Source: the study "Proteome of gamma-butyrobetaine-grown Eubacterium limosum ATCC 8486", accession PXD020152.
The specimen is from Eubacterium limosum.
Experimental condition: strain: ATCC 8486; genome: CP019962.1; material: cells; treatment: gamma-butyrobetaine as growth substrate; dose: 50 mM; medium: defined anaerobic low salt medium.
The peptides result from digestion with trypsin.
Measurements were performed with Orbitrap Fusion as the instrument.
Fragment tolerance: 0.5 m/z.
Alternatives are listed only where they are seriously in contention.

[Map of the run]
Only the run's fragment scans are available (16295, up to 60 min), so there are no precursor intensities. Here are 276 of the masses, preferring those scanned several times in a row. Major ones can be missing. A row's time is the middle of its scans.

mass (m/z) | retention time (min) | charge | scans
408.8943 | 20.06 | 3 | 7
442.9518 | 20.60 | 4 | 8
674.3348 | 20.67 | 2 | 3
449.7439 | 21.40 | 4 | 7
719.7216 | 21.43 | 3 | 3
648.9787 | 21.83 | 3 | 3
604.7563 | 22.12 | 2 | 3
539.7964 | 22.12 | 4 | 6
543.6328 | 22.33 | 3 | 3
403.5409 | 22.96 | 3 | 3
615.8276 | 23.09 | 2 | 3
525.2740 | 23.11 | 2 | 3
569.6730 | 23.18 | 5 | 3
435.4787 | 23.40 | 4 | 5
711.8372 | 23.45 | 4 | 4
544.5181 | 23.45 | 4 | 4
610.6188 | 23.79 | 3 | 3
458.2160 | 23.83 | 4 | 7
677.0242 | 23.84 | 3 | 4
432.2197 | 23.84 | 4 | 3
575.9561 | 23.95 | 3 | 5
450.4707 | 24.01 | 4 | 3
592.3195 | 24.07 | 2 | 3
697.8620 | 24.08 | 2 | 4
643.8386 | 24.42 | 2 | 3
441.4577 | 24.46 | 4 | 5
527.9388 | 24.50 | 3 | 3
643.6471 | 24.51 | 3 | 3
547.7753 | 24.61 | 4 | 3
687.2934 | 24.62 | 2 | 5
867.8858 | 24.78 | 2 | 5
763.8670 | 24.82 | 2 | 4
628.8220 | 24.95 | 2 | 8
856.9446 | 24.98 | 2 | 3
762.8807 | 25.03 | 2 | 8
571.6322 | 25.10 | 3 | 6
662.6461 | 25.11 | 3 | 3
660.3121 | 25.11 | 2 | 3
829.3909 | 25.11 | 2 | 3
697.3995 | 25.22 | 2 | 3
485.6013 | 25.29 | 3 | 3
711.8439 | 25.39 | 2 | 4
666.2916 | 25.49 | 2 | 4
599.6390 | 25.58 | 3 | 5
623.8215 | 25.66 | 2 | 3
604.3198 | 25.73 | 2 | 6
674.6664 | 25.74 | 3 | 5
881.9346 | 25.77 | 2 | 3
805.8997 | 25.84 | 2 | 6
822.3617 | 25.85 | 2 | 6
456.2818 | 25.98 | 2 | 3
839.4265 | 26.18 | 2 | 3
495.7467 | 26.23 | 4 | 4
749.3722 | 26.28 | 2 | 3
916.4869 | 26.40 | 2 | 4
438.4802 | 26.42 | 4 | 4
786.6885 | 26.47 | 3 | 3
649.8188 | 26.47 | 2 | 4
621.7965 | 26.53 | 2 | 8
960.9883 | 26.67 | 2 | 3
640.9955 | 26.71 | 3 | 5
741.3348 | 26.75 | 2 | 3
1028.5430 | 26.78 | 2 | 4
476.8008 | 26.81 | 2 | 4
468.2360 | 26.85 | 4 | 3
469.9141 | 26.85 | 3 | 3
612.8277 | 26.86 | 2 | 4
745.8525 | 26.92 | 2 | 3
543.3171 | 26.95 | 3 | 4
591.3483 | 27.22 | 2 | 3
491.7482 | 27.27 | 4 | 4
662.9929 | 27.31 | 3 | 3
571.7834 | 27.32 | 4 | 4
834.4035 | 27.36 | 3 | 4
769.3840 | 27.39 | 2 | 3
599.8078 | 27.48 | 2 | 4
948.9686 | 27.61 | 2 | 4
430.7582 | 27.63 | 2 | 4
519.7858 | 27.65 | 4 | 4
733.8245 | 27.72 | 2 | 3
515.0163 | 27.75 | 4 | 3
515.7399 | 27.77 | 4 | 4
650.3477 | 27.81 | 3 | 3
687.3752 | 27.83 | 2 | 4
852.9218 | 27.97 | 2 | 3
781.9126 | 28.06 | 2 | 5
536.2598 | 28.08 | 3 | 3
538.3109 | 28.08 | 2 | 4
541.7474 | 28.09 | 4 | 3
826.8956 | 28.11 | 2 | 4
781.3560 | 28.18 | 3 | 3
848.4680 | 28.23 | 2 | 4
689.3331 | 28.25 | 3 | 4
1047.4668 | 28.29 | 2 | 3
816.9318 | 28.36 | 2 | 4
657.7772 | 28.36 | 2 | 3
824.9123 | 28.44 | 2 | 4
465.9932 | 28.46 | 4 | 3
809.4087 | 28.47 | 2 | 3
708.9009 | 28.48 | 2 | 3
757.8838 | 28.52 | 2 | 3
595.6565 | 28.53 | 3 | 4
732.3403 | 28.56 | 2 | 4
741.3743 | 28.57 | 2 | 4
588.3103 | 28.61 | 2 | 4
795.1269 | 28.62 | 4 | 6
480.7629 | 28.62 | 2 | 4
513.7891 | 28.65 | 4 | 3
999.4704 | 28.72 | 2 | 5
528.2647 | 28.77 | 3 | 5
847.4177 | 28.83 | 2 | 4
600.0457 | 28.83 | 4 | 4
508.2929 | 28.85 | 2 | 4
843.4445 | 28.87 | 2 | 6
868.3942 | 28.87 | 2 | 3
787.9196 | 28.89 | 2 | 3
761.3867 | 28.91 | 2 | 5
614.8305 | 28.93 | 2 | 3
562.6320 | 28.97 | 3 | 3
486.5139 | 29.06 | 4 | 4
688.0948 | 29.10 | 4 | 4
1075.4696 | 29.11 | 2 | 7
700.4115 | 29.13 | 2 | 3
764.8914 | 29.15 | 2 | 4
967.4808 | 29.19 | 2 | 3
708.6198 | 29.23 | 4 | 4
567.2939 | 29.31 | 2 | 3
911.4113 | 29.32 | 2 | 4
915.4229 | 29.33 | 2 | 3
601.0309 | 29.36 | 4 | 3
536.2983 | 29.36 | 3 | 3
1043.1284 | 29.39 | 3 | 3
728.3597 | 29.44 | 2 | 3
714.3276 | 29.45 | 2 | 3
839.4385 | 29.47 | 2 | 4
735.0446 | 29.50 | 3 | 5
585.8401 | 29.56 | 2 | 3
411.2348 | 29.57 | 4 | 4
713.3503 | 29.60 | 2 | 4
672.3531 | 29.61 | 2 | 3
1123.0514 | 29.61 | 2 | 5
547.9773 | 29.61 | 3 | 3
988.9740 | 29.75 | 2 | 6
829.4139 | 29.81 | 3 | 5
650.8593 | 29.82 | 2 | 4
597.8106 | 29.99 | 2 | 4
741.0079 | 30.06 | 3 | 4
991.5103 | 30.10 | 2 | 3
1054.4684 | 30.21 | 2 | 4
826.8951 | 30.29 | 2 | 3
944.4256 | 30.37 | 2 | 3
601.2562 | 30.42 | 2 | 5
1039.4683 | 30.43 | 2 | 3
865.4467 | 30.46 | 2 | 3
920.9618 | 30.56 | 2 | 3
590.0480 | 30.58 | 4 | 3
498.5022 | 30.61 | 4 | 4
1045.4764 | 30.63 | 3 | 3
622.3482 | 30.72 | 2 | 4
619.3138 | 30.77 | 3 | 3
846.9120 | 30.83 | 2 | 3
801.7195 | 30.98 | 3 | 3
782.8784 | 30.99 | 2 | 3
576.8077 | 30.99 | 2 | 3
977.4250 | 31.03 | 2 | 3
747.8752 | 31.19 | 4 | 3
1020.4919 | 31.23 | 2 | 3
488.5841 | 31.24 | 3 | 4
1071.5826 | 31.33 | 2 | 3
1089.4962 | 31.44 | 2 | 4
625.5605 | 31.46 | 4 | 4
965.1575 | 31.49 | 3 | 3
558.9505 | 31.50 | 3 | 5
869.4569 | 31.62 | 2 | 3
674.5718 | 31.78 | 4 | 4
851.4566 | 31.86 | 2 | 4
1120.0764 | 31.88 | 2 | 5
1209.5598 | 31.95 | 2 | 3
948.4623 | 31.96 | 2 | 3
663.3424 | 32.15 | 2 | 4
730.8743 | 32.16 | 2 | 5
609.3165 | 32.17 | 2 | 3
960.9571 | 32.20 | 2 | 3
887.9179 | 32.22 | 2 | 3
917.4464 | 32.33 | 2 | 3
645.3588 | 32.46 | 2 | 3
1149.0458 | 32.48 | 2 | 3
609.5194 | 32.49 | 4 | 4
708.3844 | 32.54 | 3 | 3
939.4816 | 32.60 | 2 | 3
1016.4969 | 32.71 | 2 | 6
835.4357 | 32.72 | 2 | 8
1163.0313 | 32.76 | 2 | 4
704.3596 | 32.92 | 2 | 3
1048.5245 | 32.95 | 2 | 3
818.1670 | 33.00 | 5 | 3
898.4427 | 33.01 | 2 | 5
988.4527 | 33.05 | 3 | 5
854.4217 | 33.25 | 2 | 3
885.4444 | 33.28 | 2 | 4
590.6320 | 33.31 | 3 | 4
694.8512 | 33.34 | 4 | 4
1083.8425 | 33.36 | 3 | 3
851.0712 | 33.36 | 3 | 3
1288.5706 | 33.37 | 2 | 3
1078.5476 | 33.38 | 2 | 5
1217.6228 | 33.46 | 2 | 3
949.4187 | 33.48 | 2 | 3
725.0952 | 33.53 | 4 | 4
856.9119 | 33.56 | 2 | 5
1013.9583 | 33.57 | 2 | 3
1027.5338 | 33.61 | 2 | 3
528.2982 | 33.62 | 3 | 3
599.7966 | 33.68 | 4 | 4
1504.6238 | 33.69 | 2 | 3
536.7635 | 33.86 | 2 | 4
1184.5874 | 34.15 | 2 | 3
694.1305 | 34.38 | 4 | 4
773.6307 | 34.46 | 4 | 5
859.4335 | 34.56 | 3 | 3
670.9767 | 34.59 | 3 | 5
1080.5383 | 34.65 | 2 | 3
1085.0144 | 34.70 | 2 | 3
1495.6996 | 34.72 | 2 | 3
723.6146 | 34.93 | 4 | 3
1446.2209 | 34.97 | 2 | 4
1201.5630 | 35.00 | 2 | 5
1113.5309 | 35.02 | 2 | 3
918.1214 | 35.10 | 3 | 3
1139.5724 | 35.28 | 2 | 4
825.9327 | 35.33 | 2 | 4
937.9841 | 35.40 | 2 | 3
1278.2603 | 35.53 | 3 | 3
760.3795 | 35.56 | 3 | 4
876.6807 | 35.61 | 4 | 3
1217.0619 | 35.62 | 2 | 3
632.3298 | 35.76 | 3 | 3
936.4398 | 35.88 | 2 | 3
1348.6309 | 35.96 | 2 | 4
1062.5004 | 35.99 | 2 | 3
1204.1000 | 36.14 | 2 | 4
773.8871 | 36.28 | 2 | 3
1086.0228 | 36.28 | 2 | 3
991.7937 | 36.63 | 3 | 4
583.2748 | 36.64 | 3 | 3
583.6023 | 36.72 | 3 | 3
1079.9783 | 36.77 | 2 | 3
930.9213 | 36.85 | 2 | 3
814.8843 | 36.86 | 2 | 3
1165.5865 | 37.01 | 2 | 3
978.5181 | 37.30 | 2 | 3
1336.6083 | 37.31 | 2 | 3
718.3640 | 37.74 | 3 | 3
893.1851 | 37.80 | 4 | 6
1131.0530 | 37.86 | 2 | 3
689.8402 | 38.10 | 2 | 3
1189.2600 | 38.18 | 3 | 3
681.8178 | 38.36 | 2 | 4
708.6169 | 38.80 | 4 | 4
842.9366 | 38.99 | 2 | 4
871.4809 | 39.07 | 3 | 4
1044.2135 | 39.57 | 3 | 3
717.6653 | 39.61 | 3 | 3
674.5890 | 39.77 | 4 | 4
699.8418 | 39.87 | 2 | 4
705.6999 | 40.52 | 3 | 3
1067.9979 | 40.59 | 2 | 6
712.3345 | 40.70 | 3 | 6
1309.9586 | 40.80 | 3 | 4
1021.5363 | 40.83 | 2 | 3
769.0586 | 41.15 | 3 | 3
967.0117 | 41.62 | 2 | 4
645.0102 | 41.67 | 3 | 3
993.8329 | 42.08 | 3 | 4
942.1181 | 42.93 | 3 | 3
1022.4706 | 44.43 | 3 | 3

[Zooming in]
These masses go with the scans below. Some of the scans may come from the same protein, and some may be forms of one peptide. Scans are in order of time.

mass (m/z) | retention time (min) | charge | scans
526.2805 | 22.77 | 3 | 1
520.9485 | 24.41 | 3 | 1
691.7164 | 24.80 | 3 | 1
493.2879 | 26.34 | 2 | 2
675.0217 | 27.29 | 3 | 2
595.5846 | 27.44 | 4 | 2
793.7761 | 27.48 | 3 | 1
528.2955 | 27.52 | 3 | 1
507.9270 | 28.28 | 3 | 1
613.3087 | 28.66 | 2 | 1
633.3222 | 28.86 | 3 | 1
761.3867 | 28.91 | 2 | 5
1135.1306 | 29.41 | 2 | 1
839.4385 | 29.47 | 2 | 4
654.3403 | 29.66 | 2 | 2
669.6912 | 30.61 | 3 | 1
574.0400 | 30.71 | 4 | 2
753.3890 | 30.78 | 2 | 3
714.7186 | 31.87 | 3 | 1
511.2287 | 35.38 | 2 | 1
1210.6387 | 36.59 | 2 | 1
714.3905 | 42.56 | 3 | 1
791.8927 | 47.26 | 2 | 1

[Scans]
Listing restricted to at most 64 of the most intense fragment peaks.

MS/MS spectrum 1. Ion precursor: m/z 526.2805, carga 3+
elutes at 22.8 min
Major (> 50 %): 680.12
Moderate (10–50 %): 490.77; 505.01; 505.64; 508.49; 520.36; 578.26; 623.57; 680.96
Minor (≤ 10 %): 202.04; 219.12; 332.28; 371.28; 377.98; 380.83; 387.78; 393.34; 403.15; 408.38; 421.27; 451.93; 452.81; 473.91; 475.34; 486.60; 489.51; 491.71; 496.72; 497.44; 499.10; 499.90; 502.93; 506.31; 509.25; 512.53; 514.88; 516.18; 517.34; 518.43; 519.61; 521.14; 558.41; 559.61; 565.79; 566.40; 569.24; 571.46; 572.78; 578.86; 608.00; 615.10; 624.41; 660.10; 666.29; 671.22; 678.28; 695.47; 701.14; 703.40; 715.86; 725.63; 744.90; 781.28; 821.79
Annotation: y12++ at 680.12, y11++ at 623.57, precursor-H2O+++ at 520.36, y9++ at 508.49, y12-H2O++ or y12-NH3++ at 671.22, y13+++ at 502.93, b2 at 219.12, y10++ at 565.79, y7++ at 408.38, b13++ at 715.86, y3-NH3 at 371.28
Peptide matches:
#1 AM(ox)IDDAEEKGLLKK	0.99
Protein: Cysteine synthase (B2M23_08270, A0AAC9QTX2)

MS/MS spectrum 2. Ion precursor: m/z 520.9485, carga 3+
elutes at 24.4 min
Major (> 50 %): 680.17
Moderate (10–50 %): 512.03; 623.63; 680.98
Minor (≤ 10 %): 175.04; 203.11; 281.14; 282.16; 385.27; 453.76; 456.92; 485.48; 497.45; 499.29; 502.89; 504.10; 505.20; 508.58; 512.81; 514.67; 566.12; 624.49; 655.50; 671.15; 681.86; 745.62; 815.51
Relative to scan 1, this peptide measures about 16.00 Da lighter. Shared peaks include that scan's y10++, y11++ and y12++. Shifted by that mass, divided by the ion's charge: scan 1's b2 to 203.11, y13+++ to 497.45.
Annotation: y12++ at 680.17, y11++ at 623.63, b2 at 203.11, y13+++ at 497.45, a2 at 175.04, y13++ at 745.62, y10++ at 566.12, y12+++ at 453.76, y9-H2O++ at 499.29, y7 at 815.51
Peptide matches:
#1 AMIDDAEEKGLLKK	0.90
Protein: Cysteine synthase (B2M23_08270, A0AAC9QTX2)

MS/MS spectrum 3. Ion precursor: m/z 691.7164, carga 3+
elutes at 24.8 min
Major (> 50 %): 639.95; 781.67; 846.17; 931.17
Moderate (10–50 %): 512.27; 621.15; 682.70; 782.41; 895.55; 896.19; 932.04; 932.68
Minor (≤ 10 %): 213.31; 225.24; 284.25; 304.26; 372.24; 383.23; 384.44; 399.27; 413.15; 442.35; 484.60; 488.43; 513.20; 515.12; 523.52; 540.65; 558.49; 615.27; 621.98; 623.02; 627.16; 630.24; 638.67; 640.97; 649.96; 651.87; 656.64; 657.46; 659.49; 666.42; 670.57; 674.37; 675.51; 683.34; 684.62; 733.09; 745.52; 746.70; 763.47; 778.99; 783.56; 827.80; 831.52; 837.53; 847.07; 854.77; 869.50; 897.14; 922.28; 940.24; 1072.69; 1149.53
Annotation: y16++ at 781.67, y19++ at 931.17, y17++ at 846.17, y18++ or b19++ at 895.55, y19+++ at 621.15, y14++ at 682.70, b5 or y10++ at 512.27, y19-H2O++ at 922.28, b4 at 383.23, y15++ at 733.09, b2 at 213.31
Peptide matches:
#1 VIAVEPTGSPVLSEGKAGPHK	0.90
Protein: Cysteine synthase (B2M23_08270, A0AAC9QTX2)

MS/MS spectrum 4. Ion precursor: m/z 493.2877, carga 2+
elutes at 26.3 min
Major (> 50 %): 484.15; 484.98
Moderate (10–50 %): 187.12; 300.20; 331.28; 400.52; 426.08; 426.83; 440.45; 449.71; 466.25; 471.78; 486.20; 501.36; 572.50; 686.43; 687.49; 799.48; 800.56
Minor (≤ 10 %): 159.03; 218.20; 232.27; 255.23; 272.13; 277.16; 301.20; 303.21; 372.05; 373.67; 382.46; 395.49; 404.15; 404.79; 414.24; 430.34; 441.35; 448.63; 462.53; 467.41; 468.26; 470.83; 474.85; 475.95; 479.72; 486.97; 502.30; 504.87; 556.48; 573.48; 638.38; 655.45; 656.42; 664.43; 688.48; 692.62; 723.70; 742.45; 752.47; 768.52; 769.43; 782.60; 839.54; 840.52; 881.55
Annotation: precursor-H2O++ at 484.15, y7 at 686.43, y8++ at 400.52, y5 at 501.36, y3 at 331.28, b3 at 300.20, y8 at 799.48, y6 at 572.50, b2 at 187.12, y4 at 430.34, a2 at 159.03, b4 at 414.24, b7 at 655.45, b9 at 839.54, b8 at 768.52, y5 isotope at 502.30, b5-NH3 at 468.26, a3 at 272.13, y6 isotope at 573.48, b7-NH3 at 638.38, b9 isotope at 840.52, y8-NH3 at 782.60, y2 at 218.20
Peptide matches:
#1 N(deam)ALNAAVLAK	0.98
Protein: Cysteine synthase (B2M23_08270, A0AAC9QTX2)

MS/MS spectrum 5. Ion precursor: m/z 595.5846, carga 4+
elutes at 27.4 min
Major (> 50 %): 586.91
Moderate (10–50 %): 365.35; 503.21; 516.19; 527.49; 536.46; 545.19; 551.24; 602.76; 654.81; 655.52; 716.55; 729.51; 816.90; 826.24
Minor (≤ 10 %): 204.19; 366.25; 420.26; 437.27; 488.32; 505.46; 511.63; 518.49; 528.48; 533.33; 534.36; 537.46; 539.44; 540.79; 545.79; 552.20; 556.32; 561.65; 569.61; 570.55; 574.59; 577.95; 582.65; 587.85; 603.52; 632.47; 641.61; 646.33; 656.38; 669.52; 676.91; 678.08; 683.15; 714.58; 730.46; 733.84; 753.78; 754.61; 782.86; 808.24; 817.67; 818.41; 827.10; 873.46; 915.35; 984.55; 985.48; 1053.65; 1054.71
Annotation: y11++ at 536.46, y11-H2O++ at 527.49, b12++ at 654.81, y7++ at 365.35, b16+++ at 551.24, y7 at 729.51, b16-H2O+++ at 545.19, b16++ at 826.24, b16-H2O++ or y8 at 816.90, y5-NH3 or b15-H2O+++ at 516.19, b14+++ at 503.21, y7 isotope at 730.46, y5 at 533.33, b5 at 556.32, y4 at 420.26, y6 at 632.47, y9 at 873.46, y2 at 204.19, b6 at 669.52, y5 isotope at 534.36
Peptide matches:
#1 SKNPELKVIAVEPTGSPVLSEGK	0.50
#2 SKNPEIKVIAVEPTGSPVLSEGK	0.50
Protein: Cysteine synthase (B2M23_08270, A0AAC9QTX2)

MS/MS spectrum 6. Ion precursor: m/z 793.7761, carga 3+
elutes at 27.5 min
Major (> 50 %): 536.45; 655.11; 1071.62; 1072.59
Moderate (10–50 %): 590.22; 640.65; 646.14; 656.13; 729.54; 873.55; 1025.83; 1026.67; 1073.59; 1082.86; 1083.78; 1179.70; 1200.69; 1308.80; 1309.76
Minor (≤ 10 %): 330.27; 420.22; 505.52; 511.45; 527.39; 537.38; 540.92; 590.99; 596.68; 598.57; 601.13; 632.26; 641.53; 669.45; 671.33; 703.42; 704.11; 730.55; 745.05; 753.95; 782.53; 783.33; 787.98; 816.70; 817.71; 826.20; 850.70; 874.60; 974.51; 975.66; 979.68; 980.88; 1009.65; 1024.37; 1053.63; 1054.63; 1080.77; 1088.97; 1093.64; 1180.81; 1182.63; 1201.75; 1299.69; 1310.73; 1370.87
Annotation: y11 at 1071.62, b12++ at 655.11, y11++ at 536.45, y11 isotope at 1072.59, y20++ at 1025.83, y21++ at 1082.86, b12 at 1308.80, b12 isotope at 1309.76, y7 at 729.54, y12 at 1200.69, b11++ at 590.22, b11 at 1179.70, y9 at 873.55, b19++ at 980.88, b16++ at 826.20, y12 isotope at 1201.75, b14++ at 753.95, y7 isotope at 730.55, b10++ at 540.92, b3 at 330.27, b11 isotope at 1180.81, y11-H2O at 1053.63, b6 at 669.45, b10 at 1080.77, y13 at 1299.69, y10 at 974.51, y14 at 1370.87, b13++ at 703.42, b15++ at 782.53, y4 at 420.22, b9++ at 505.52, y12-H2O at 1182.63, b9 at 1009.65
Peptide matches:
#1 SKNPELKVIAVEPTGSPVLSEGK	0.50
#2 SKNPEIKVIAVEPTGSPVLSEGK	0.50
Protein: Cysteine synthase (B2M23_08270, A0AAC9QTX2)

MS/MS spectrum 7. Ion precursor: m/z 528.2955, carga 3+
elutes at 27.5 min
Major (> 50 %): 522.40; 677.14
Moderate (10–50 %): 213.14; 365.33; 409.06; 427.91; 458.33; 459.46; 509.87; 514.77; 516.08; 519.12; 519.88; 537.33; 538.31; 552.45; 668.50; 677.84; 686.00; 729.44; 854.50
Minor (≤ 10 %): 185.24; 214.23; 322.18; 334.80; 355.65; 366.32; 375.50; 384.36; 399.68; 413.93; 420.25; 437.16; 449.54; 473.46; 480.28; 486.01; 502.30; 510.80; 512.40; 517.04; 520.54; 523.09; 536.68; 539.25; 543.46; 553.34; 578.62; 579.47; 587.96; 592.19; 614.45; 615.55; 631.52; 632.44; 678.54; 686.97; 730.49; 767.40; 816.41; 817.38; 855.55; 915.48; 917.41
Annotation: precursor-H2O+++ at 522.40, y7++ or b4-H2O at 365.33, b9++ at 427.91, y14++ at 686.00, y7 at 729.44, y8++ at 409.06, b2 at 213.14, b9 at 854.50, a2 at 185.24, b8++ at 384.36, b5 at 512.40, y8 at 816.41, b8 at 767.40, y7 isotope at 730.49, y4 at 420.25, y6-H2O at 614.45, b9 isotope at 855.55, y8 isotope at 817.38
Peptide matches:
#1 VIAVEPTGSPVLSEGK	0.90
Protein: Cysteine synthase (B2M23_08270, A0AAC9QTX2)

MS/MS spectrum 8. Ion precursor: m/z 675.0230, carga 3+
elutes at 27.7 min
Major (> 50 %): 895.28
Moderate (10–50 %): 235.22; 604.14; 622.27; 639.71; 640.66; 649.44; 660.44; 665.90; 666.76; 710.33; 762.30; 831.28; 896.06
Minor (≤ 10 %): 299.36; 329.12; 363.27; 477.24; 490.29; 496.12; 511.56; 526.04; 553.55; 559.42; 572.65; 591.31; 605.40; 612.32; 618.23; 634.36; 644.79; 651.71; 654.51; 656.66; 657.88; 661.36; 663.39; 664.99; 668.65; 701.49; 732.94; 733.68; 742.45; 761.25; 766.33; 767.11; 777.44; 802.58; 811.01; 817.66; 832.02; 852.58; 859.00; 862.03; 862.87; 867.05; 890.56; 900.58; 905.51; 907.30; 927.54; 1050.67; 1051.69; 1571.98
Annotation: y19++ at 895.28, y17++ at 831.28, y15++ or b15-H2O++ at 710.33, y13++ at 604.14, y14++ at 660.44, b2 at 235.22, b6 at 605.40, b4 at 363.27, b8 at 817.66, y12++ at 553.55, y16+++ at 511.56, y11++ at 496.12, a9 at 890.56, b9-H2O at 900.58, b17-H2O++ at 802.58
Peptide matches:
#1 AYGAELVLTDGAAGM(ox)KGAIAK	0.99
Protein: Cysteine synthase (B2M23_08270, A0AAC9QTX2)

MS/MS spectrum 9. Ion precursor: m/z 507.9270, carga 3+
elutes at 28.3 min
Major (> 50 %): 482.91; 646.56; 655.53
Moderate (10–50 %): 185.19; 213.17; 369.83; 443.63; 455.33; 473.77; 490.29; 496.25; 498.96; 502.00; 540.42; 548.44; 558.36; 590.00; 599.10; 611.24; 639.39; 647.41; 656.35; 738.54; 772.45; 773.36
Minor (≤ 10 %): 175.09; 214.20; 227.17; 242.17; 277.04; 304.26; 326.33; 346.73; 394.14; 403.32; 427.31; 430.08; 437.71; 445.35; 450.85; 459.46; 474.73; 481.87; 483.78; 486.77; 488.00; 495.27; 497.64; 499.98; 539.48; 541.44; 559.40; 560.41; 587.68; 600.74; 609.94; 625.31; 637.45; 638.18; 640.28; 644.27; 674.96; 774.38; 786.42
Annotation: y8++ at 482.91, y11++ at 655.53, precursor-H2O+++ at 502.00, b5 at 558.36, y8-H2O++ at 473.77, b2 at 213.17, y4 at 490.29, y6++ at 369.83, a2 at 185.19, y10++ at 599.10, y9++ at 548.44, b3 at 326.33, b4 at 427.31, b10++ at 560.41, y2 at 304.26, b11++ at 609.94, b5 isotope at 559.40, y3 at 403.32, y1 at 175.09
Peptide matches:
#1 VILTMPETM(ox)SVER	0.99
Protein: Cysteine synthase (B2M23_08270, A0AAC9QTX2)

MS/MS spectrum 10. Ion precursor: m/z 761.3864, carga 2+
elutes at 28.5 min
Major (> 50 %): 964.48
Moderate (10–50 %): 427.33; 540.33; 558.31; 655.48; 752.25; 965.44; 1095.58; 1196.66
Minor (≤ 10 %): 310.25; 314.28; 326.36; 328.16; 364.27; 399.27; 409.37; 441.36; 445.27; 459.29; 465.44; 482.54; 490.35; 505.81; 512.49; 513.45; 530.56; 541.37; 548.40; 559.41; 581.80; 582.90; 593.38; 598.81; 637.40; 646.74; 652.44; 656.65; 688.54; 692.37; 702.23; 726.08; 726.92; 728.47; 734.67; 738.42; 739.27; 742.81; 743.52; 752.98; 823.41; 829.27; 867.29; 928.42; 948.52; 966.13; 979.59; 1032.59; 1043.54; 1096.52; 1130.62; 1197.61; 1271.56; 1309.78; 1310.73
The same neutral mass as scan 9, at another charge and at about the same time. The peaks in common include that scan's b4, b5, y4, y9++ and y10++.
Annotation: y8 at 964.48, y8 isotope at 965.44, b5-H2O at 540.33, b6 at 655.48, b5 at 558.31, y9 at 1095.58, precursor-H2O++ at 752.25, y10 at 1196.66, b4 at 427.33, y9 isotope at 1096.52, b5 isotope at 559.41, a5 at 530.56, y10 isotope at 1197.61, y11 at 1309.78, b4-H2O at 409.37, y5 at 637.40, y4 at 490.35, y9++ at 548.40, y10++ at 598.81, y6 at 738.42, y11 isotope at 1310.73, b9 at 1032.59, b6 isotope at 656.65
Peptide matches:
#1 VILTMPETM(ox)SVER	0.99
Protein: Cysteine synthase (B2M23_08270, A0AAC9QTX2)

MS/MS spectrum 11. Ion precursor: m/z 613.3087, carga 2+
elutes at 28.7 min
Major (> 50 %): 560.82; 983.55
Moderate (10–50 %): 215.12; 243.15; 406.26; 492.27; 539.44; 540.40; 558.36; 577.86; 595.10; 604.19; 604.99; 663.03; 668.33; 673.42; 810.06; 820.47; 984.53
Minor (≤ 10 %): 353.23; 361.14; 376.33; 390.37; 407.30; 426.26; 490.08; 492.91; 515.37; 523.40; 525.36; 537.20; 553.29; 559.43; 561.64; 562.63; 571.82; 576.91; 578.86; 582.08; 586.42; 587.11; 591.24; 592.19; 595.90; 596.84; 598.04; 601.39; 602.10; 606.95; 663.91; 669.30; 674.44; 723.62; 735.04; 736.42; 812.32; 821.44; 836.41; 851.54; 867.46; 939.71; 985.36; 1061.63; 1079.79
Annotation: y9 at 983.55, y9 isotope at 984.53, b2 at 243.15, y8 at 820.47, y7 at 673.42, precursor-H2O++ at 604.19, y6 at 558.36, y6-H2O at 540.40, b5 at 668.33, y9++ at 492.27, a2 at 215.12, b3 at 406.26, y7 isotope at 674.44, a4 at 525.36, y8 isotope at 821.44, b4 at 553.29, b10-H2O at 1061.63, y6 isotope at 559.43, b5 isotope at 669.30, b3 isotope at 407.30, y4 at 390.37, b7 at 836.41
Peptide matches:
#1 LEYFN(deam)PAGSVK	0.99
Protein: Cysteine synthase (B2M23_08270, A0AAC9QTX2)

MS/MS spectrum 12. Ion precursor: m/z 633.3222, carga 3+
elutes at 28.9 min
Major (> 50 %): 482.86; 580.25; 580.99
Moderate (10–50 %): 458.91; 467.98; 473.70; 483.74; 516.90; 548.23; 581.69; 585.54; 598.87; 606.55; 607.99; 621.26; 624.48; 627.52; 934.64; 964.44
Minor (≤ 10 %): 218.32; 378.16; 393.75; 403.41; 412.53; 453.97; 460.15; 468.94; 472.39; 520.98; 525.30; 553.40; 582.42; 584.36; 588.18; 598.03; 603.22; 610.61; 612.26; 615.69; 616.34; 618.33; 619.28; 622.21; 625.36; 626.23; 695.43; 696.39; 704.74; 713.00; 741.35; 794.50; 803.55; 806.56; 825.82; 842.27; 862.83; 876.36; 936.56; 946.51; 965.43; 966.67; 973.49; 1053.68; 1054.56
Against scan 9, the neutral mass is about 376.19 Da heavier. Shared peaks include that scan's y3, y8++, y9++ and y10++. Moved by the same mass: scan 9's b4 to 803.55 (b7 here), b5 to 934.64 (b8 here).
Annotation: y8++ at 482.86, b10++ at 580.99, b8++ at 467.98, b8 at 934.64, y8 at 964.44, b8-H2O++ at 458.91, y9++ at 548.23, precursor-H2O+++ at 627.52, y10++ at 598.87, y8-H2O++ at 473.70, y5-H2O at 619.28, b12++ at 704.74, y8 isotope at 965.43, b7 at 803.55, y3 at 403.41
Peptide matches:
#1 GYRVILTMPETM(ox)SVER	0.90
Protein: Cysteine synthase (B2M23_08270, A0AAC9QTX2)

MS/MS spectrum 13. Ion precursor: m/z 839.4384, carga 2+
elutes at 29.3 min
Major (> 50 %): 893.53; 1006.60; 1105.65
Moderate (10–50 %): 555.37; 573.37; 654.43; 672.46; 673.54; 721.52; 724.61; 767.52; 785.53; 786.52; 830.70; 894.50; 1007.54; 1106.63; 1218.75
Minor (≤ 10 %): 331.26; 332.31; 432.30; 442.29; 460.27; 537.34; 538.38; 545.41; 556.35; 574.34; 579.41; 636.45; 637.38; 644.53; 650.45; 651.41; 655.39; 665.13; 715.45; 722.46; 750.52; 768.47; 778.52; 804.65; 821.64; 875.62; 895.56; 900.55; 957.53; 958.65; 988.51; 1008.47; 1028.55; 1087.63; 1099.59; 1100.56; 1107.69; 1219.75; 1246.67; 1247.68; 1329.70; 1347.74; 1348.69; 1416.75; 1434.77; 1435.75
Annotation: y8 at 1007.54, precursor-H2O++ at 830.70, b6-NH3 at 654.43, y12-H2O++ at 724.61, b11 at 1218.75, b12 at 1347.74, b11 isotope at 1219.75, b6-NH3 isotope at 655.39, y2 at 331.26, y3-H2O at 442.29, b12 isotope at 1348.69, y3 at 460.27, y9-NH3 at 1087.63, b12-H2O at 1329.70, y8 isotope at 1008.47
Peptide matches:
#1 VILTM(ox)PETMSVERR	0.80
#2 VILTMPETM(ox)SVERR	0.05
Protein: Cysteine synthase (B2M23_08270, A0AAC9QTX2)

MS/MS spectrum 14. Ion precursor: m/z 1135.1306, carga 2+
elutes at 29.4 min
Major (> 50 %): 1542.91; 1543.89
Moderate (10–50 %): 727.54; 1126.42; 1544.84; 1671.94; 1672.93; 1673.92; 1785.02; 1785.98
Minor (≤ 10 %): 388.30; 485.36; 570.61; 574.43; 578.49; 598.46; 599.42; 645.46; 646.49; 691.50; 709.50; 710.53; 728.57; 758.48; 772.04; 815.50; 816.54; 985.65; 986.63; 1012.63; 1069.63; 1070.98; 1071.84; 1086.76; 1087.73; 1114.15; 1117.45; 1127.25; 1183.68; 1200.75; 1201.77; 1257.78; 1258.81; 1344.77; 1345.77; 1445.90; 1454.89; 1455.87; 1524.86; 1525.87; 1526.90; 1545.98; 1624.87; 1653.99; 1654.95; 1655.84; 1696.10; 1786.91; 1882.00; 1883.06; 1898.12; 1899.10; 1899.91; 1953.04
Annotation: y17 at 1542.91, y17 isotope at 1543.89, y18 at 1671.94, y18 isotope at 1672.93, b7 at 727.54, y19 isotope at 1785.98, y19 at 1785.02, precursor-H2O++ at 1126.42, y9 at 815.50, b7 isotope at 728.57, b6 at 598.46, y14 at 1257.78, y15 at 1344.77, y11 at 985.65, y20 at 1898.12, y18-H2O at 1653.99, y12 at 1086.76, y14 isotope at 1258.81, y20 isotope at 1899.10, y17-H2O at 1524.86, b5 at 485.36, b15 at 1454.89, y9 isotope at 816.54, b7-H2O at 709.50, y16 at 1445.90, y15 isotope at 1345.77, y13 at 1200.75, y11 isotope at 986.63, y7 at 645.46, y6 at 574.43, b18 at 1696.10, y17++ at 772.04, b15 isotope at 1455.87, b10 at 1012.63, b17 at 1624.87, b20 isotope at 1883.06, y12 isotope at 1087.73, y4 at 388.30, b6 isotope at 599.42, y8 at 758.48, b21 at 1953.04, a6 at 570.61, b20 at 1882.00, b7-NH3 at 710.53
Peptide matches:
#1 KGSVIIEPTSGNTGIGLASVAAAR	0.99
Protein: Cysteine synthase (B2M23_08270, A0AAC9QTX2)

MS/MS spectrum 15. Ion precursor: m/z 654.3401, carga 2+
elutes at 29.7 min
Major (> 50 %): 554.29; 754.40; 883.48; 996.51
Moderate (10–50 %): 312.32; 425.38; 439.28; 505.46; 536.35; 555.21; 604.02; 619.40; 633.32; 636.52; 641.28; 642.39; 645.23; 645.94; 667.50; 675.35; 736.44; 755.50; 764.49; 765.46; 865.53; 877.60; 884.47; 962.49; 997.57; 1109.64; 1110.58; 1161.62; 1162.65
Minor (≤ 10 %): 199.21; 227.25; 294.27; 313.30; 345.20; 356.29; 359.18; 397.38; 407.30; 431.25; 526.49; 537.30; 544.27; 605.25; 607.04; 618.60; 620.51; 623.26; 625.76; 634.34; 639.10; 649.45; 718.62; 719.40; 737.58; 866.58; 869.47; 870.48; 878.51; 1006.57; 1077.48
Annotation: -
Peptide matches: no confident match

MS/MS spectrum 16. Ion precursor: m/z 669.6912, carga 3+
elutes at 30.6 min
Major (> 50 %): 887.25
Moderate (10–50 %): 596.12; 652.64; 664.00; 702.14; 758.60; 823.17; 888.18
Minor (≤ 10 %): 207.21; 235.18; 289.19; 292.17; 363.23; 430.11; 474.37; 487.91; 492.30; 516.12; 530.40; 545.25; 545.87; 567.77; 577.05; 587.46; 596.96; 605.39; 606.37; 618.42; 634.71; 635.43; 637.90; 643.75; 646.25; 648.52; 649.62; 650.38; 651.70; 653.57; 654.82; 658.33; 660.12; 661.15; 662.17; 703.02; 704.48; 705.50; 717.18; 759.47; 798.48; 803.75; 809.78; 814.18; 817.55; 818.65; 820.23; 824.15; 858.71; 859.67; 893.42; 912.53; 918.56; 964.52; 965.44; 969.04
Relative to scan 8, this peptide measures about 16.00 Da lighter. Recurring here: scan 8's b2, b6 and b8. Shifted by that mass, divided by the ion's charge: that scan's y11++ to 487.91, y13++ to 596.12, y14++ to 652.64, y17++ to 823.17, y19++ to 887.25.
Annotation: y19++ at 887.25, y14++ at 652.64, y15++ or b15-H2O++ at 702.14, y17++ at 823.17, y16++ at 758.60, y13++ at 596.12, precursor-H2O+++ at 664.00, y18++ at 858.71, b6 at 605.39, b7 at 704.48, b8 at 817.55, a2 at 207.21, b5 at 492.30, b2 at 235.18, b3 at 292.17, b9 at 918.56, y11++ at 487.91, b7 isotope at 705.50, b6 isotope at 606.37, b8 isotope at 818.65
Peptide matches:
#1 AYGAELVLTDGAAGMKGAIAK	0.99
Protein: Cysteine synthase (B2M23_08270, A0AAC9QTX2)

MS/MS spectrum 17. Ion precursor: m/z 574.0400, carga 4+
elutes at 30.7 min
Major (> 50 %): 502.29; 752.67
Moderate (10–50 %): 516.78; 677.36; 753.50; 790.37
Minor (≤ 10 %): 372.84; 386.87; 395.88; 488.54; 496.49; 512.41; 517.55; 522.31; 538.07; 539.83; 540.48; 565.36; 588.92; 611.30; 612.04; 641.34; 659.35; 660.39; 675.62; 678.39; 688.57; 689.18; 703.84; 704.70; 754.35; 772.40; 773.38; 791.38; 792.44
Annotation: y14+++ at 502.29, y14++ at 752.67, b7 at 790.37, b6 at 677.36, b7++ at 395.88, b7-H2O at 772.40, b7 isotope at 791.38, y10++ at 538.07, b6 isotope at 678.39, b6-H2O at 659.35, b7-H2O isotope at 773.38, y11++ at 611.30, b6-H2O isotope at 660.39
Peptide matches:
#1 ETPDSFIPGQFVNPANPAVHR	0.90
Protein: Cysteine synthase (B2M23_08270, A0AAC9QTX2)

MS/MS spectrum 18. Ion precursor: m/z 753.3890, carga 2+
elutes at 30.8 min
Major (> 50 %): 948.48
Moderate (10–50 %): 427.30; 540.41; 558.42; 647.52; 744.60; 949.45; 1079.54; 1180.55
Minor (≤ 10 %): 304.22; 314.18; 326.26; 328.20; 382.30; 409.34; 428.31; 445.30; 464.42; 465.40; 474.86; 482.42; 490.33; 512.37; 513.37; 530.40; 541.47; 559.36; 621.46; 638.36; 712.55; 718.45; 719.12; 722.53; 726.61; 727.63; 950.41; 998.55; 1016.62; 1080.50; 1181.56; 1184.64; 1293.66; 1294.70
Against scan 10, this peptide measures about 15.99 Da lighter. Shared peaks include scan 10's b4, b5 and y4. Shifted by that mass: scan 10's y8 to 948.48, y9 to 1079.54, y10 to 1180.55, y11 to 1293.66.
Annotation: y8 at 948.48, y8 isotope at 949.45, y11++ at 647.52, b5-H2O or y9++ at 540.41, b5 at 558.42, y10 at 1180.55, precursor-H2O++ at 744.60, y9 at 1079.54, b4 at 427.30, y10 isotope at 1181.56, y11 at 1293.66, y9 isotope at 1080.50, a5 at 530.40, b5 isotope at 559.36, y4 at 490.33, b4-H2O at 409.34, y11 isotope at 1294.70, b3 at 326.26, b4 isotope at 428.31, b9-H2O at 998.55, y2 at 304.22, b11-H2O at 1184.64
Peptide matches:
#1 VILTMPETMSVER	0.99
Protein: Cysteine synthase (B2M23_08270, A0AAC9QTX2)

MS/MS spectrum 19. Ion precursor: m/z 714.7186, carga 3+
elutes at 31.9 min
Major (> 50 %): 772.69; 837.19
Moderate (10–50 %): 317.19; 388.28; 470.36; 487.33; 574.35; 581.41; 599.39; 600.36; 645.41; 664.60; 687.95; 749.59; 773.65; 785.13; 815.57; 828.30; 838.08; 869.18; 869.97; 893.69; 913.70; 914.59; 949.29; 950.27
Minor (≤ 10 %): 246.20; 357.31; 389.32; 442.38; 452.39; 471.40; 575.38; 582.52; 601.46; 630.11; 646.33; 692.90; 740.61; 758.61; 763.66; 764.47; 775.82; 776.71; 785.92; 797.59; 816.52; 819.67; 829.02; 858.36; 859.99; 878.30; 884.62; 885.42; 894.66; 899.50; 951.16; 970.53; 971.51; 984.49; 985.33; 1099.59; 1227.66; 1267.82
Compared with scan 14, the neutral mass is about 127.11 Da lighter. Recurring here: scan 14's y4, y6, y7, y8 and y9.
Annotation: y17++ at 772.69, y18++ at 837.19, b19-H2O++ at 869.18, b6 at 599.39, y4 at 388.28, b20++ at 913.70, b5 at 470.36, y6 at 574.35, y19++ at 893.69, y9 at 815.57, y7 at 645.41, b17++ at 785.13, b21++ at 949.29, y3 at 317.19, b6 isotope at 600.36, y5 at 487.33, b14++ or y15-H2O++ at 664.60, b16++ at 749.59, b6-H2O at 581.41, y6 isotope at 575.38, b5-H2O at 452.39, b4 at 357.31, y9 isotope at 816.52, y14++ at 630.11, y7 isotope at 646.33, a5 at 442.38, y4 isotope at 389.32, b5 isotope at 471.40, b15++ at 692.90, b6-H2O isotope at 582.52, y2 at 246.20, b22++ at 984.49, y8 at 758.61
Peptide matches:
#1 GSVIIEPTSGN(deam)TGIGLASVAAAR	0.95
Protein: Cysteine synthase (B2M23_08270, A0AAC9QTX2)

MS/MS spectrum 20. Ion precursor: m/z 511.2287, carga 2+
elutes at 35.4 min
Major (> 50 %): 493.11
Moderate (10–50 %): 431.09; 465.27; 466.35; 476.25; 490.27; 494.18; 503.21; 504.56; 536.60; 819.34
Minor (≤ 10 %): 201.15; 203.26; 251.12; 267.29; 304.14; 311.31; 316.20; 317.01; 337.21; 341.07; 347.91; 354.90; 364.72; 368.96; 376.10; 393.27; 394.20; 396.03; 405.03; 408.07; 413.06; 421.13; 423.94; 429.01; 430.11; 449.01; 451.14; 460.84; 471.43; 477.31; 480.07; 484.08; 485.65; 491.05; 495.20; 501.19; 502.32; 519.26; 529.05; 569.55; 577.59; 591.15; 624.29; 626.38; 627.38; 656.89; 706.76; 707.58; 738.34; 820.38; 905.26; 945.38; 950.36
Annotation: y7 at 819.34, y4 at 476.25, precursor-NH3++ at 503.21, b4 at 431.09, b2 at 203.26, precursor-H2O++ at 502.32, y3 at 405.03, y5 at 591.15, b3 at 316.20, y8 at 950.36, y4 isotope at 477.31, b4-H2O at 413.06
Peptide matches:
#1 AMIDDAEEK	0.90
Protein: Cysteine synthase (B2M23_08270, A0AAC9QTX2)

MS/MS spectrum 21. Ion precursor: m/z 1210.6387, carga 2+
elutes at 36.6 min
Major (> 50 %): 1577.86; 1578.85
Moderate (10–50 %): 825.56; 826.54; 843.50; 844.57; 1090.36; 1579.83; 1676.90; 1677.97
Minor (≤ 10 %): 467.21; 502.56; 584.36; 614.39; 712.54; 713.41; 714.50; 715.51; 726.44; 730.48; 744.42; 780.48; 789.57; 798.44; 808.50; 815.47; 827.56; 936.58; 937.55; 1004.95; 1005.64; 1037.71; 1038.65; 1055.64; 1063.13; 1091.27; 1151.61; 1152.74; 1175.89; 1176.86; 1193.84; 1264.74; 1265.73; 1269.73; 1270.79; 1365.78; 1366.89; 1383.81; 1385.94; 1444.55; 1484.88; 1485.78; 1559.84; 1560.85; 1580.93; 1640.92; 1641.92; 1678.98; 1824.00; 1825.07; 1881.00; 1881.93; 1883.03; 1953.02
Annotation: y14 at 1577.86, y14 isotope at 1578.85, b9 at 843.50, b9-H2O at 825.56, y15 at 1676.90, y21++ at 1090.36, y15 isotope at 1677.97, b9 isotope at 844.57, y12 at 1365.78, y17 at 1881.00, y17 isotope at 1881.93, y10 at 1151.61, y12 isotope at 1366.89, y6 at 780.48, y10 isotope at 1152.74, y14-H2O at 1559.84, y19++ at 1004.95, y14++ at 789.57, y8 at 936.58, b11 at 1055.64, y16 at 1824.00, a9 at 815.47, b14 at 1383.81, b17 at 1640.92, y16 isotope at 1825.07, y11 at 1264.74, y11 isotope at 1265.73, b8 at 744.42, b8-H2O at 726.44, y8 isotope at 937.55, b13 at 1269.73, b15 at 1484.88
Peptide matches:
#1 IQGIGAGFVPDTLNTGVYDEIIK	0.99
Protein: Cysteine synthase (B2M23_08270, A0AAC9QTX2)

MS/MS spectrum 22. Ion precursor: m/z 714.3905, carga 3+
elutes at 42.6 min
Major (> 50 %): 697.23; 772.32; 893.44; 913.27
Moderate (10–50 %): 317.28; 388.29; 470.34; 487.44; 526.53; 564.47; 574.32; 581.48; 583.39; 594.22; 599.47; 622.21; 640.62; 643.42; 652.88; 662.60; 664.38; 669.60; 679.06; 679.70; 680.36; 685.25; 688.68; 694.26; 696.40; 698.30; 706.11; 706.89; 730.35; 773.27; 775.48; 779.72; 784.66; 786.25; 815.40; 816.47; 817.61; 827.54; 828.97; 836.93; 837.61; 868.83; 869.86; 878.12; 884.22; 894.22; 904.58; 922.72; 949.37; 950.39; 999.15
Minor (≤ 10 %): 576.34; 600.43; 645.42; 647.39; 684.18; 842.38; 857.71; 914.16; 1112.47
Compared with scan 19, this peptide measures about 0.98 Da lighter. Shared peaks include scan 19's y3, y4, y5, y6, y7, y9, y17++ and y19++.
Annotation: y17++ at 772.32, y19++ at 893.44, b20++ at 913.27, b19-H2O++ at 868.83, y20++ at 949.37, b6 at 599.47, y5 at 487.44, b5 at 470.34, b7 at 696.40, y9 at 815.40, y4 at 388.29, b17++ at 784.66, y3 at 317.28, y6 at 574.32, y9 isotope at 816.47, y21++ at 999.15, b6 isotope at 600.43, y7 at 645.42
Peptide matches:
#1 GSVIIEPTSGNTGIGLASVAAAR	0.99
Protein: Cysteine synthase (B2M23_08270, A0AAC9QTX2)

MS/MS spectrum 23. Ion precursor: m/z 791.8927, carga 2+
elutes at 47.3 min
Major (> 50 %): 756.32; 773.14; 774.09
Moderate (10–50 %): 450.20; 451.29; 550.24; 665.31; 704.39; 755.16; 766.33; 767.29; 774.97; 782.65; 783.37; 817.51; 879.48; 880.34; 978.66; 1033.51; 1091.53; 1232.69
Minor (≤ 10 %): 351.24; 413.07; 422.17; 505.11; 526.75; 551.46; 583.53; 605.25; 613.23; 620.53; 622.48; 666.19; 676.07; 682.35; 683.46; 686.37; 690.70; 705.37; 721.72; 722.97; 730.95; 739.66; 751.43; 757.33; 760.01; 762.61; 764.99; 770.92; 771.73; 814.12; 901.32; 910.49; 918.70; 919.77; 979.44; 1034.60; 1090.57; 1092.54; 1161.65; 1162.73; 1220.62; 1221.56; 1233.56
Relative to scan 16, this peptide measures about 424.28 Da lighter. The peaks in common include that scan's b6, b7 and b8.
Annotation: y15++ at 756.32, y9 at 879.48, y8 at 766.33, b7 at 704.39, y10 at 978.66, y6 at 550.24, y7 at 665.31, y11 at 1091.53, y9 isotope at 880.34, y8 isotope at 767.29, b13 at 1232.69, b10 at 1033.51, b8 at 817.51, b7-H2O at 686.37, y7 isotope at 666.19, b12 at 1161.65, b6 at 605.25, b7 isotope at 705.37, y4 at 422.17, y11 isotope at 1092.54, b10 isotope at 1034.60, y3 at 351.24, y12 at 1220.62, b12 isotope at 1162.73, b11 at 1090.57, b13 isotope at 1233.56
Peptide matches:
#1 AYGAELVLTDGAAGM(ox)K	0.99
Protein: Cysteine synthase (B2M23_08270, A0AAC9QTX2)

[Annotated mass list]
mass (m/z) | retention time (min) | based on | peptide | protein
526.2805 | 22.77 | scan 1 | AM(ox)IDDAEEKGLLKK | Cysteine synthase (A0AAC9QTX2)
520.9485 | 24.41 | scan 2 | AMIDDAEEKGLLKK | Cysteine synthase (A0AAC9QTX2)
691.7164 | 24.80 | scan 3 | VIAVEPTGSPVLSEGKAGPHK | Cysteine synthase (A0AAC9QTX2)
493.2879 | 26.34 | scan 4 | N(deam)ALNAAVLAK | Cysteine synthase (A0AAC9QTX2)
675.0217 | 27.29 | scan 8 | AYGAELVLTDGAAGM(ox)KGAIAK | Cysteine synthase (A0AAC9QTX2)
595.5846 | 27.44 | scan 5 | SKNPELKVIAVEPTGSPVLSEGK (I or L uncertain) | Cysteine synthase (A0AAC9QTX2)
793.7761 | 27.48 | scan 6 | SKNPELKVIAVEPTGSPVLSEGK (I or L uncertain) | Cysteine synthase (A0AAC9QTX2)
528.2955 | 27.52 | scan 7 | VIAVEPTGSPVLSEGK | Cysteine synthase (A0AAC9QTX2)
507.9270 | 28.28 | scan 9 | VILTMPETM(ox)SVER | Cysteine synthase (A0AAC9QTX2)
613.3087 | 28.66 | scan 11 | LEYFN(deam)PAGSVK | Cysteine synthase (A0AAC9QTX2)
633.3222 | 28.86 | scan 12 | GYRVILTMPETM(ox)SVER | Cysteine synthase (A0AAC9QTX2)
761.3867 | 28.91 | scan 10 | VILTMPETM(ox)SVER | Cysteine synthase (A0AAC9QTX2)
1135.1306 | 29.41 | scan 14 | KGSVIIEPTSGNTGIGLASVAAAR | Cysteine synthase (A0AAC9QTX2)
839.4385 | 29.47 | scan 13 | VILTM(ox)PETMSVERR (site uncertain) | Cysteine synthase (A0AAC9QTX2)
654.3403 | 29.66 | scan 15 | unassigned | -
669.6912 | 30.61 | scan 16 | AYGAELVLTDGAAGMKGAIAK | Cysteine synthase (A0AAC9QTX2)
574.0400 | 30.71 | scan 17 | ETPDSFIPGQFVNPANPAVHR | Cysteine synthase (A0AAC9QTX2)
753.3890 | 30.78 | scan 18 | VILTMPETMSVER | Cysteine synthase (A0AAC9QTX2)
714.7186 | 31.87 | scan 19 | GSVIIEPTSGN(deam)TGIGLASVAAAR | Cysteine synthase (A0AAC9QTX2)
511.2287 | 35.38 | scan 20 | AMIDDAEEK | Cysteine synthase (A0AAC9QTX2)
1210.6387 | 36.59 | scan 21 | IQGIGAGFVPDTLNTGVYDEIIK | Cysteine synthase (A0AAC9QTX2)
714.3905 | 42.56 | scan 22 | GSVIIEPTSGNTGIGLASVAAAR | Cysteine synthase (A0AAC9QTX2)
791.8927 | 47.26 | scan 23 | AYGAELVLTDGAAGM(ox)K | Cysteine synthase (A0AAC9QTX2)

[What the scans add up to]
- Scans 1, 2, 3, 4, 5, 6, 7, 8, 9, 10, 11, 12, 13, 14, 16, 17, 18, 19, 20, 21, 22 and 23: 16 peptides of Cysteine synthase (B2M23_08270, A0AAC9QTX2). These scans cover residues 27-47, 53-106, 111-131, 138-158 and 195-245 of its 310 residues.